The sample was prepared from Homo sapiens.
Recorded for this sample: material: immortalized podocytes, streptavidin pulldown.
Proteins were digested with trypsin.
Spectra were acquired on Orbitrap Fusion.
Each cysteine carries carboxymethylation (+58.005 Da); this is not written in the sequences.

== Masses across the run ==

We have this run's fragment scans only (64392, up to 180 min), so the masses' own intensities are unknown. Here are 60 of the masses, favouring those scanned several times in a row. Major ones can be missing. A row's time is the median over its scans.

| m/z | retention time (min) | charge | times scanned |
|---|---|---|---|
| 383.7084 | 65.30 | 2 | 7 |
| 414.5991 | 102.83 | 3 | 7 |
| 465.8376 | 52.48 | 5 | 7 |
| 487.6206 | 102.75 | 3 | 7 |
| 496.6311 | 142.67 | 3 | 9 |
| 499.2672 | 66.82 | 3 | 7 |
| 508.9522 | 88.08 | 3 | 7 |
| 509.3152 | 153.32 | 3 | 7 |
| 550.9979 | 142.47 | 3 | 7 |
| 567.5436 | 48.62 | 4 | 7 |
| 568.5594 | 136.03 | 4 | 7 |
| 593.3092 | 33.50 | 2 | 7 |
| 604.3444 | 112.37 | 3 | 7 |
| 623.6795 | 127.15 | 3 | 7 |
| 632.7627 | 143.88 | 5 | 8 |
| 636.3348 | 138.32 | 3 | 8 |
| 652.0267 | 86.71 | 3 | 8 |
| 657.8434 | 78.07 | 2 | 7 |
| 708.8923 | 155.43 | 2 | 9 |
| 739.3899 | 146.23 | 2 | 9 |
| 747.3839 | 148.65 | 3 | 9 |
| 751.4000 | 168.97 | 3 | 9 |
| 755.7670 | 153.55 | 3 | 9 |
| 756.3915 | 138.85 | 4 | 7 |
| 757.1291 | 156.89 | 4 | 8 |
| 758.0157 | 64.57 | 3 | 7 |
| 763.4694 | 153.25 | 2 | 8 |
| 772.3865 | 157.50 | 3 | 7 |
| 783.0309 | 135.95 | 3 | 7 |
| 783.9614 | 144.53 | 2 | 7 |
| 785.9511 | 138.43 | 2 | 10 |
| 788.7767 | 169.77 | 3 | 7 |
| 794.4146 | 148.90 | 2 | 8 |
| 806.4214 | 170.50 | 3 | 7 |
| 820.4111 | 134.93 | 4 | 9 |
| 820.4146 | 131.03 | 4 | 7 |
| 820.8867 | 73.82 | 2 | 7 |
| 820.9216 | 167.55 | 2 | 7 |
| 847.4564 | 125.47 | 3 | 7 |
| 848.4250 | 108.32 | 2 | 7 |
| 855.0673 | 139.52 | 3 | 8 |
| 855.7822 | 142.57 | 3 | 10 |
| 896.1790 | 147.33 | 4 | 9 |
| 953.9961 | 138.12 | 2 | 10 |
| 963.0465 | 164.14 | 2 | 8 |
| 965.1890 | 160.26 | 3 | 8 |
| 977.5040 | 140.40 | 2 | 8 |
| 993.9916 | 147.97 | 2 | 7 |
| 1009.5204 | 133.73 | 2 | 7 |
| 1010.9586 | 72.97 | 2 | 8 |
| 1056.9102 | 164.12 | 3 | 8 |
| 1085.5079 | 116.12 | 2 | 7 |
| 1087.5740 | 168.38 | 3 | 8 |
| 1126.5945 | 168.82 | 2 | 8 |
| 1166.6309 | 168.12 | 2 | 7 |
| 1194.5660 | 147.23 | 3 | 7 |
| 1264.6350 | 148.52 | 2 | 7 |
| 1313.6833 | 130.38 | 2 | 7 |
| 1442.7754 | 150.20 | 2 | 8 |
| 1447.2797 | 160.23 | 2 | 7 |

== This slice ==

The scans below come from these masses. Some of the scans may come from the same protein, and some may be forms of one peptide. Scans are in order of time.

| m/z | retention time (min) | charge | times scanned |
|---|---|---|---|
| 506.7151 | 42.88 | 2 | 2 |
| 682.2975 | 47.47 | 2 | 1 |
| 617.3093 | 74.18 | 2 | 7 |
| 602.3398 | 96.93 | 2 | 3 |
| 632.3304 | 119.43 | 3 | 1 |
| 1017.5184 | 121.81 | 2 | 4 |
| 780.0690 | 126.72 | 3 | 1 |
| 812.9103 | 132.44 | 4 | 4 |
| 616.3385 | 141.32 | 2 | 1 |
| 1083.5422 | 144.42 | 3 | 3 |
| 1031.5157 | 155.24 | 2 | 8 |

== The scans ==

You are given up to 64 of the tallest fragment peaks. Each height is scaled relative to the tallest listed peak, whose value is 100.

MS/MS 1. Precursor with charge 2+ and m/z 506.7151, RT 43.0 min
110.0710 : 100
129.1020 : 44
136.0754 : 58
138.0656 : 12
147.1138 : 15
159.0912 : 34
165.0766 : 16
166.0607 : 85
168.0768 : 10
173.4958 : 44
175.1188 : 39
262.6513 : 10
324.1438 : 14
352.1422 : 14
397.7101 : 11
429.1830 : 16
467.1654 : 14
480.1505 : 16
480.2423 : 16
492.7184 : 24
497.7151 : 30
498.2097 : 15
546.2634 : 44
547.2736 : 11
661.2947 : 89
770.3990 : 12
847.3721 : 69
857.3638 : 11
Matched peaks: 175.1188: y1, 546.2634: y4, 661.2947: y5, 847.3721: y6, 166.0607: b1, 352.1422: b2, 467.1654: b3, 138.0656: a1, 324.1438: a2, 497.7151: parent-H2O^2, 498.2097: parent-NH3^2, 110.0710: imm(H), 159.0912: imm(W)
Call: [Formyl]-HWDQNER (prob. 0.85); none of these (prob. 0.15)
Source protein: Amino acid transporter heavy chain SLC3A2 (SLC3A2, P08195)

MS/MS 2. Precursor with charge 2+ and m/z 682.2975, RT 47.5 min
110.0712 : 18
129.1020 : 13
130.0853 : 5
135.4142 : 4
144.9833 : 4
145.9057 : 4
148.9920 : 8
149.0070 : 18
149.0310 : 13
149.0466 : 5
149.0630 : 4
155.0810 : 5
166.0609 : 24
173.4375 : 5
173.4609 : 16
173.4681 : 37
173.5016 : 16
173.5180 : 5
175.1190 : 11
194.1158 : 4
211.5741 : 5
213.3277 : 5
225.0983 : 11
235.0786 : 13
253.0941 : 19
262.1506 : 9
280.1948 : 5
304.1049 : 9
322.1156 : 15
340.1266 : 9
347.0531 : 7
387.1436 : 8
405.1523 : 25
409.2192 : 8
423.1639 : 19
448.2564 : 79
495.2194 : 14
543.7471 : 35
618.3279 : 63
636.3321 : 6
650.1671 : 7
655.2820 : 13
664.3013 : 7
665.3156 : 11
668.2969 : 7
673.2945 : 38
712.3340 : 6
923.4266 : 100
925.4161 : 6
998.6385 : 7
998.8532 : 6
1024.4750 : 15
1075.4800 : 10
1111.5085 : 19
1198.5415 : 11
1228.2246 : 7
Matched peaks: 175.1190: y1, 262.1506: y2, 409.2192: y3, 712.3340: y6, 923.4266: y8, 1024.4750: y9, 1111.5085: y10, 1198.5415: y11, 166.0609: b1, 253.0941: b2, 340.1266: b3, 235.0786: b2-H2O, 322.1156: b3-H2O, 423.1639: b4-H2O, 405.1523: b8-NH3^2, 225.0983: a2, 673.2945: parent-H2O^2, 110.0712: imm(H)
Call: [Formyl]-HSSTPNSSEFSR (prob. 0.90)
Source protein: Protein SREK1IP1 (SREK1IP1, Q8N9Q2)

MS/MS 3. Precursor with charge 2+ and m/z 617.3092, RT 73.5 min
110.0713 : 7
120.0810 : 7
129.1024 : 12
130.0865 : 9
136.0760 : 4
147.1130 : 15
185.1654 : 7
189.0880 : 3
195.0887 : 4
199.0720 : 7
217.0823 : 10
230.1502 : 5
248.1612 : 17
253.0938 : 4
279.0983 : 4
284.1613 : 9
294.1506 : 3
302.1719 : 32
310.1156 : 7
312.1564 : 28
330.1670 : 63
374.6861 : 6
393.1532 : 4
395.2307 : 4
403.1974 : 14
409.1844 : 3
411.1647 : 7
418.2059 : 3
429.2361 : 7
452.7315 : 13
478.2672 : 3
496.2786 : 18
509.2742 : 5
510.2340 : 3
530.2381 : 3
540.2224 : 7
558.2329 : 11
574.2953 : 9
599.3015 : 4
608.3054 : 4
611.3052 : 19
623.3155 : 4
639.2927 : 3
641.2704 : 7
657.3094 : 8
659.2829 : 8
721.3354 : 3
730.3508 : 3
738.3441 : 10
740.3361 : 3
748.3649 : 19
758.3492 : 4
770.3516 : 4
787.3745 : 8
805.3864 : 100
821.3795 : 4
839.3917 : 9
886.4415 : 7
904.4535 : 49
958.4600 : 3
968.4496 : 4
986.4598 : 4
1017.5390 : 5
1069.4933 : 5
Matched peaks: 147.1130: y1, 248.1612: y2, 395.2307: y3, 496.2786: y4, 611.3052: y5, 748.3649: y6, 374.6861: y6^2, 805.3864: y7, 403.1974: y7^2, 904.4535: y8, 452.7315: y8^2, 1017.5390: y9, 509.2742: y9^2, 217.0823: b2, 330.1670: b3, 429.2361: b4, 623.3155: b6, 738.3441: b7, 839.3917: b8, 986.4598: b9, 129.1024: y1-H2O, 130.0865: y1-NH3, 230.1502: y2-H2O, 478.2672: y4-H2O, 730.3508: y6-H2O, 787.3745: y7-H2O, 886.4415: y8-H2O, 199.0720: b2-H2O, 821.3795: b8-H2O, 968.4496: b9-H2O, 1069.4933: b10-H2O, 189.0880: a2, 302.1719: a3, 958.4600: a9, 608.3054: parent-H2O^2, 195.0887: internal GH, 253.0938: internal HD, 310.1156: internal GHD, 409.1844: internal VGHD, 411.1647: internal GHDT, 110.0713: imm(H), 120.0810: imm(F)
Call: [Formyl]-STLVGHDTFTK (prob. 0.90)
Source protein: Streptavidin (P22629, Streptomyces avidinii), a common contaminant

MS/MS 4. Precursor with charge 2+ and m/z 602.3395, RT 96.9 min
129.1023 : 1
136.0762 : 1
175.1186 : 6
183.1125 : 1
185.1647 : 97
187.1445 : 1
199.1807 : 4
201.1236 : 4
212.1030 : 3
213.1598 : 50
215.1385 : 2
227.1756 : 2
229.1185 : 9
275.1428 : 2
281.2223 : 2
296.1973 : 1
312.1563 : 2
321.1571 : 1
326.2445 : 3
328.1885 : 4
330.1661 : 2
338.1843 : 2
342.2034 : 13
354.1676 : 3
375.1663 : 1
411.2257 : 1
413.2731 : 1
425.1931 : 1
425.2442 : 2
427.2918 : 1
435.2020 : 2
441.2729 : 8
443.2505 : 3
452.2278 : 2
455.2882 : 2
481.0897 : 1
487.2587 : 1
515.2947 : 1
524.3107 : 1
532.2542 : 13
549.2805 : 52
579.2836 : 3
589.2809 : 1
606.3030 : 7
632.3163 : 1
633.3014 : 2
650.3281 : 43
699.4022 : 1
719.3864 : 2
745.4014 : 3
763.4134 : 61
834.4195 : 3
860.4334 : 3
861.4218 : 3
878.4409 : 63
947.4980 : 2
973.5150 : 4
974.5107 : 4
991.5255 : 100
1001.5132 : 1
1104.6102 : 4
Matched peaks: 175.1186: y1, 338.1843: y2, 452.2278: y3, 549.2805: y4, 650.3281: y5, 763.4134: y6, 878.4409: y7, 991.5255: y8, 1104.6102: y9, 213.1598: b2, 326.2445: b3, 441.2729: b4, 321.1571: y2-NH3, 435.2020: y3-NH3, 532.2542: y4-NH3, 632.3163: y5-H2O, 633.3014: y5-NH3, 745.4014: y6-H2O, 860.4334: y7-H2O, 861.4218: y7-NH3, 973.5150: y8-H2O, 487.2587: y8-H2O^2, 185.1647: a2, 187.1445: internal LT-CO, 199.1807: internal IL-CO, 201.1236: internal LD-CO, 212.1030: internal PN, 215.1385: internal LT, 227.1756: internal IL, 229.1185: internal LD, 312.1563: internal DLT-H2O, 330.1661: internal DLT, 342.2034: internal ILD, 375.1663: internal PNY, 443.2505: internal LDLT, 455.2882: internal ILDL, 136.0762: imm(Y), 974.5107: y8-H2O iso1
Call: VILDLTPNYR (prob. 0.99)
Source protein: Amino acid transporter heavy chain SLC3A2 (SLC3A2, P08195)

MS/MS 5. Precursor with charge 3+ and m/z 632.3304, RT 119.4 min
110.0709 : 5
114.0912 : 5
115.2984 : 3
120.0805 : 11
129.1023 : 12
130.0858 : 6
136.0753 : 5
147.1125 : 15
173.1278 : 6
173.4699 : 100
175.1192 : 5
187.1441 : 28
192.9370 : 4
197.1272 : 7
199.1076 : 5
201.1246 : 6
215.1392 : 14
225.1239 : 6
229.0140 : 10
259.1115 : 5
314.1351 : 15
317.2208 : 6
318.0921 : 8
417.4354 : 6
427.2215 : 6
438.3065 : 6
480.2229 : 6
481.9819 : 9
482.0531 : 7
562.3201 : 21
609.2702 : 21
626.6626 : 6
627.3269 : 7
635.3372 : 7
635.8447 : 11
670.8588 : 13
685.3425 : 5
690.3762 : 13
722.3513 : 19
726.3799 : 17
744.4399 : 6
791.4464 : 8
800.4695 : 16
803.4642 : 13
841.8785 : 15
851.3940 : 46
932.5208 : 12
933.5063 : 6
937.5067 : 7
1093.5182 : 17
Matched peaks: 147.1125: y1, 317.2208: y3, 800.4695: y9, 937.5067: y10, 635.3372: y13^2, 670.8588: y14^2, 199.1076: b2, 314.1351: b3, 427.2215: b4, 129.1023: y1-H2O, 130.0858: y1-NH3, 726.3799: y15-NH3^2, 114.0912: a1, 626.6626: parent-NH3^3, 110.0709: imm(H), 120.0805: imm(F)
Call: [Formyl]-IGDLQAFQGHGAGNLAGLK (prob. 0.85); none of these (prob. 0.15)
Source protein: Amino acid transporter heavy chain SLC3A2 (SLC3A2, P08195)

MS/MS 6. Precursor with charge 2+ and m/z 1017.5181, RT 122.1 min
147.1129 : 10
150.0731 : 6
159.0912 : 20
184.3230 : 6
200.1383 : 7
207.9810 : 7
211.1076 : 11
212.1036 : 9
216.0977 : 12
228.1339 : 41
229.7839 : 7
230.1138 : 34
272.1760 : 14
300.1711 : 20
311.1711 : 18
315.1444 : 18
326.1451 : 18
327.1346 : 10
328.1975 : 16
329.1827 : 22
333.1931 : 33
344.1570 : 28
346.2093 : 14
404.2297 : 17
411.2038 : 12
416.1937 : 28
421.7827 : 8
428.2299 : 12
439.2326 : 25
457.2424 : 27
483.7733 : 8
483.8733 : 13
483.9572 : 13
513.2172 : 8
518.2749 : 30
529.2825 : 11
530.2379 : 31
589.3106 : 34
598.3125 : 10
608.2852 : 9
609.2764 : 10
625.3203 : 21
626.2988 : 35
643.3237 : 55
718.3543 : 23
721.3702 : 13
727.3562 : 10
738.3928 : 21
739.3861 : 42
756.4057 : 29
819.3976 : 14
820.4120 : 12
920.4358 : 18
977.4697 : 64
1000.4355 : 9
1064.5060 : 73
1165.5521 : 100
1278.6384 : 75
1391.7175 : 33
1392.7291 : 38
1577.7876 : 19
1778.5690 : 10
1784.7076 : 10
Matched peaks: 147.1129: y1, 333.1931: y2, 404.2297: y3, 518.2749: y4, 589.3106: y5, 718.3543: y6, 819.3976: y7, 977.4697: y9, 1064.5060: y10, 1165.5521: y11, 1278.6384: y12, 1391.7175: y13, 1577.7876: y14, 228.1339: b2, 329.1827: b3, 457.2424: b4, 643.3237: b5, 756.4057: b6, 211.1076: b2-NH3, 311.1711: b3-H2O, 439.2326: b4-H2O, 626.2988: b5-NH3, 738.3928: b6-H2O, 739.3861: b6-NH3, 200.1383: a2, 212.1036: internal TQ-H2O, 216.0977: internal NT, 230.1138: internal TQ, 272.1760: internal WL-CO, 300.1711: internal WL, 315.1444: internal QW, 326.1451: internal NTQ-H2O, 344.1570: internal NTQ, 416.1937: internal TQW, 428.2299: internal QWL, 530.2379: internal NTQW, 159.0912: imm(W), 1392.7291: y13 iso1
Call: INTQWLLTSGTTEANAWK (prob. 0.99)
Source protein: Streptavidin (P22629, Streptomyces avidinii), a common contaminant

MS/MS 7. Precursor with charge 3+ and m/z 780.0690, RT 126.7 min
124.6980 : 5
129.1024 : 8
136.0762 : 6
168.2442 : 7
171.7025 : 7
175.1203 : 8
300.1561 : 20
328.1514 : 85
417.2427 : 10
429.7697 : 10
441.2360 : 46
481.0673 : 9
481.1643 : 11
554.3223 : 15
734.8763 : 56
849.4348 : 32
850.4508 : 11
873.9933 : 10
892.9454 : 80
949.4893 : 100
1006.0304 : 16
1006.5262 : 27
Matched peaks: 175.1203: y1, 417.2427: y3, 734.8763: y13^2, 849.4348: y15^2, 892.9454: y16^2, 949.4893: y17^2, 1006.0304: y18^2, 328.1514: b3, 441.2360: b4, 554.3223: b5, 1006.5262: b10-H2O, 300.1561: a3
Call: [Formyl]-ADLLLSTQPGREEGSPLELER (prob. 0.40); none of these (prob. 0.60)
Source protein: Amino acid transporter heavy chain SLC3A2 (SLC3A2, P08195), if the peptide is right

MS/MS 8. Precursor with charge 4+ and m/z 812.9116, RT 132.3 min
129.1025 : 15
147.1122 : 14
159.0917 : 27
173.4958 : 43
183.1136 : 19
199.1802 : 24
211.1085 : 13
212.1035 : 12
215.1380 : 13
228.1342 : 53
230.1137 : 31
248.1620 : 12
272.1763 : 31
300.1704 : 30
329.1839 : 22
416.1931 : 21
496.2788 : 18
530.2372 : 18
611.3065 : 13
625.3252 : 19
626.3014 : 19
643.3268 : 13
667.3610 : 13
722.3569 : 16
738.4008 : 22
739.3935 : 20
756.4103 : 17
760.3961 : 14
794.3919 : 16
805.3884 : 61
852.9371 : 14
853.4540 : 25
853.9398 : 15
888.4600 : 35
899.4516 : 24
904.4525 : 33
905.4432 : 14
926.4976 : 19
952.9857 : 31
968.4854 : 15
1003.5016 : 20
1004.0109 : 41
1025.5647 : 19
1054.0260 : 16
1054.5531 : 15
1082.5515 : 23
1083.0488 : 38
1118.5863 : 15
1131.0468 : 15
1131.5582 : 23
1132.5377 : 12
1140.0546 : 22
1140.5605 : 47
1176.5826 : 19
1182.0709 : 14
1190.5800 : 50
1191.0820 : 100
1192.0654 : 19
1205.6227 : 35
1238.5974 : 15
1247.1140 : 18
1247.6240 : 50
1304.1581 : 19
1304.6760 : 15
Relative to scan 3, the neutral mass is about 2015.01 Da heavier. The peaks in common include that scan's y1, y2, y4, y5, y7 and y8.
Matched peaks: 147.1122: y1, 248.1620: y2, 496.2788: y4, 611.3065: y5, 805.3884: y7, 904.4525: y8, 1118.5863: y10, 1205.6227: y11, 667.3610: y12^2, 760.3961: y13^2, 852.9371: y15^2, 888.4600: y16^2, 952.9857: y17^2, 1003.5016: y18^2, 1054.0260: y19^2, 1082.5515: y20^2, 1140.0546: y21^2, 1190.5800: y22^2, 1247.1140: y23^2, 228.1342: b2, 329.1839: b3, 643.3268: b5, 756.4103: b6, 129.1025: y1-H2O, 1131.0468: y21-H2O^2, 1131.5582: y21-NH3^2, 1182.0709: y22-NH3^2, 1238.5974: y23-NH3^2, 211.1085: b2-NH3, 626.3014: b5-NH3, 738.4008: b6-H2O, 212.1035: internal TQ-H2O, 215.1380: internal LT, 230.1137: internal TQ, 272.1763: internal WL-CO, 300.1704: internal WL, 416.1931: internal TQW, 530.2372: internal NTQW, 159.0917: imm(W), 1004.0109: y18^2 iso1, 1083.0488: y20^2 iso1, 1140.5605: y21^2 iso1, 1191.0820: y22^2 iso1, 1247.6240: y23^2 iso1
Call: INTQWLLTS[Formyl]GTTEANAWKSTLVGHDTFTK (prob. 0.85); none of these (prob. 0.15)
Source protein: Streptavidin (P22629, Streptomyces avidinii), a common contaminant

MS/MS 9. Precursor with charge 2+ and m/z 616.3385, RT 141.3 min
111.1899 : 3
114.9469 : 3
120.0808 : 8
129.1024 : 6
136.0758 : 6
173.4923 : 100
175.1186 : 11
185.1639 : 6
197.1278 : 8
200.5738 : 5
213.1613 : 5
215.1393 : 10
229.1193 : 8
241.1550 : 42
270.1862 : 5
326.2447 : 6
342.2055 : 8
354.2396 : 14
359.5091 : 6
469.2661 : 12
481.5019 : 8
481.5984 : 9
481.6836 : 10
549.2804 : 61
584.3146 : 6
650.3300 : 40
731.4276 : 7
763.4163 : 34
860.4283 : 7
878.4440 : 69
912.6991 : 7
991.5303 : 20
Against scan 4, the neutral mass is about 28.00 Da heavier. The peaks in common include that scan's y1, y4, y5, y6, y7 and y8. Shifted by that mass: that scan's b2 to 241.1550, b3 to 354.2396, b4 to 469.2661.
Matched peaks: 175.1186: y1, 549.2804: y4, 650.3300: y5, 763.4163: y6, 878.4440: y7, 991.5303: y8, 241.1550: b2, 354.2396: b3, 469.2661: b4, 860.4283: y7-H2O, 213.1613: a2, 326.2447: a3, 197.1278: internal LT-H2O, 215.1393: internal LT, 229.1193: internal LD, 342.2055: internal ILD, 136.0758: imm(Y)
Call: [Formyl]-VILDLTPNYR (prob. 0.85); none of these (prob. 0.15)
Source protein: Amino acid transporter heavy chain SLC3A2 (SLC3A2, P08195)

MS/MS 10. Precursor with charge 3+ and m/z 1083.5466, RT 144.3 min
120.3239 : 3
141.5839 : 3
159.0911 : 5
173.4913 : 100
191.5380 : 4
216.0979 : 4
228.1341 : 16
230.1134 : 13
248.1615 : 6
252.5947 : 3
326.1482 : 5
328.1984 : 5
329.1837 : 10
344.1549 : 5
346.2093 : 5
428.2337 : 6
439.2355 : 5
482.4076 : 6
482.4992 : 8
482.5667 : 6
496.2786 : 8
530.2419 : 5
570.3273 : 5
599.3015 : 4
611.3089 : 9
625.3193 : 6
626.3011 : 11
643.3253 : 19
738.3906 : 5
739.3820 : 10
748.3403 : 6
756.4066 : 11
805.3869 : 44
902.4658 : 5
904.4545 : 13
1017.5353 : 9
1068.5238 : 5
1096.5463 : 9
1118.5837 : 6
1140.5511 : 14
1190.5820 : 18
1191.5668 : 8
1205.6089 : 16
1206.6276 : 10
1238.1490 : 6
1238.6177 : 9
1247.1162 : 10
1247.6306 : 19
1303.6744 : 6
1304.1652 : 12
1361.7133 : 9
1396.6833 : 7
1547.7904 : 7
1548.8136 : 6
The same neutral mass as scan 8, in a different charge state, but 12 min later. A modification may sit on another residue here, which would move the fragments between the two sites. Recurring here: scan 8's y4, y5, y7, y8, y10, y11, y22^2 and y23^2.
Matched peaks: 248.1615: y2, 496.2786: y4, 611.3089: y5, 805.3869: y7, 904.4545: y8, 1017.5353: y9, 1118.5837: y10, 1205.6089: y11, 1361.7133: y12, 1547.7904: y13, 902.4658: y16^2, 1096.5463: y20^2, 1190.5820: y22^2, 1247.1162: y23^2, 1303.6744: y24^2, 1396.6833: y25^2, 228.1341: b2, 329.1837: b3, 643.3253: b5, 756.4066: b6, 1238.6177: y23-NH3^2, 439.2355: b4-H2O, 625.3193: b5-H2O, 626.3011: b5-NH3, 738.3906: b6-H2O, 739.3820: b6-NH3, 216.0979: internal NT, 230.1134: internal TQ, 326.1482: internal NTQ-H2O, 344.1549: internal NTQ, 428.2337: internal QWL, 530.2419: internal NTQW, 159.0911: imm(W), 1304.1652: y24^2 iso1
Call: INTQWLLTSGTTEANAWK[Formyl]STLVGHDTFTK (prob. 0.70); INTQWLLTSGTTEANAWKS[Formyl]TLVGHDTFTK (prob. 0.15)
These differ only in where the modification sits.
Source protein: Streptavidin (P22629, Streptomyces avidinii), a common contaminant

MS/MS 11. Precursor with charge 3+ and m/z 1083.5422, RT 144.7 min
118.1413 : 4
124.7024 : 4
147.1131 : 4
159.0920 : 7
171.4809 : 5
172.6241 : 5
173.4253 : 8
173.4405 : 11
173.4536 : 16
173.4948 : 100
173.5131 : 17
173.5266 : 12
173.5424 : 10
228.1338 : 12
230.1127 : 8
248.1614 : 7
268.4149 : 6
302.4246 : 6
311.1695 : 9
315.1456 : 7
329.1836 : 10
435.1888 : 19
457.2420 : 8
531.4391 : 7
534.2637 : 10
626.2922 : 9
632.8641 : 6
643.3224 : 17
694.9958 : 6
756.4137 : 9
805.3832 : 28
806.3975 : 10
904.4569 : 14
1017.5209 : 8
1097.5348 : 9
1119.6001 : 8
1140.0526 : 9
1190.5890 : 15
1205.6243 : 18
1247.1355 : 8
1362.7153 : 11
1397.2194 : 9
Matched peaks: 147.1131: y1, 248.1614: y2, 805.3832: y7, 904.4569: y8, 1205.6243: y11, 1140.0526: y21^2, 1190.5890: y22^2, 1247.1355: y23^2, 228.1338: b2, 329.1836: b3, 457.2420: b4, 643.3224: b5, 756.4137: b6, 311.1695: b3-H2O, 626.2922: b5-NH3, 159.0920: imm(W)
Call: INTQWLLTS[Formyl]GTTEANAWKSTLVGHDTFTK (prob. 0.15); INTQWLLTSGTT[Formyl]EANAWKSTLVGHDTFTK (prob. 0.05); INTQWLLTSGTTEANAWK[Formyl]STLVGHDTFTK (prob. 0.05); none of these (prob. 0.75)
These differ only in where the modification sits.
Source protein: Streptavidin (P22629, Streptomyces avidinii), a common contaminant, if the peptide is right

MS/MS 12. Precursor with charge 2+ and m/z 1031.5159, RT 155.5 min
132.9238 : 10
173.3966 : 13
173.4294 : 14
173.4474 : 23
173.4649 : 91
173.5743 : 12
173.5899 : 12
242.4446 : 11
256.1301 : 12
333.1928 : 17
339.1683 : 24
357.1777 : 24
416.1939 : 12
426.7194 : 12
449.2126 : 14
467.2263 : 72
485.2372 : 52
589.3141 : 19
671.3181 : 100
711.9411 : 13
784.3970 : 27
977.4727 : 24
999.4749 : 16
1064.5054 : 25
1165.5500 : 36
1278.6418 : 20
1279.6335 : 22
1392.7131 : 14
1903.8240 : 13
Compared with scan 6, this peptide measures about 28.00 Da heavier. The peaks in common include that scan's y2, y5, y9, y10, y11 and y12. Moved by the same mass: that scan's b2 to 256.1301, b3 to 357.1777, b4 to 485.2372, b5 to 671.3181, b6 to 784.3970.
Matched peaks: 333.1928: y2, 589.3141: y5, 977.4727: y9, 1064.5054: y10, 1165.5500: y11, 1278.6418: y12, 256.1301: b2, 357.1777: b3, 485.2372: b4, 671.3181: b5, 784.3970: b6, 339.1683: b3-H2O, 467.2263: b4-H2O, 416.1939: internal TQW
Call: [Formyl]-INTQWLLTSGTTEANAWK (prob. 0.90)
Source protein: Streptavidin (P22629, Streptomyces avidinii), a common contaminant

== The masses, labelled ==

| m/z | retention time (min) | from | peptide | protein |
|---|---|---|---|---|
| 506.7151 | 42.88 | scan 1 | [Formyl]-HWDQNER | SLC3A2 |
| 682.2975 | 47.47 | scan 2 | [Formyl]-HSSTPNSSEFSR | SREK1IP1 |
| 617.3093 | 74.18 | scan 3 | [Formyl]-STLVGHDTFTK | Streptavidin (P22629) of Streptomyces avidinii, a contaminant |
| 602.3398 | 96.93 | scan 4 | VILDLTPNYR | SLC3A2 |
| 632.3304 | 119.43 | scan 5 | [Formyl]-IGDLQAFQGHGAGNLAGLK | SLC3A2 |
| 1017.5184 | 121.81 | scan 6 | INTQWLLTSGTTEANAWK | Streptavidin (P22629) of Streptomyces avidinii, a contaminant |
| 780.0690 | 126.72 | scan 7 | [Formyl]-ADLLLSTQPGREEGSPLELER (only a guess) | SLC3A2, if the peptide is right |
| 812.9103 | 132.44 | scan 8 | INTQWLLTS[Formyl]GTTEANAWKSTLVGHDTFTK | Streptavidin (P22629) of Streptomyces avidinii, a contaminant |
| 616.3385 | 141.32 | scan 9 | [Formyl]-VILDLTPNYR | SLC3A2 |
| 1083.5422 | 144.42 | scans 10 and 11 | INTQWLLTSGTTEANAWK[Formyl]STLVGHDTFTK (site uncertain) | Streptavidin (P22629) of Streptomyces avidinii, a contaminant |
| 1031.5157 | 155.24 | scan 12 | [Formyl]-INTQWLLTSGTTEANAWK | Streptavidin (P22629) of Streptomyces avidinii, a contaminant |

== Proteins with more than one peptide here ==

- Scans 1, 4, 5 and 9: 3 peptides of Amino acid transporter heavy chain SLC3A2 (SLC3A2, P08195). These scans cover residues 227-245, 304-313 and 556-562 of its 630 residues. Scan 7 may belong here too.
- Scans 3, 6, 8, 10 and 12: 3 peptides of Streptavidin (P22629, Streptomyces avidinii), a common contaminant. These scans cover residues 128-156 of its 183 residues. Scan 11 may belong here too.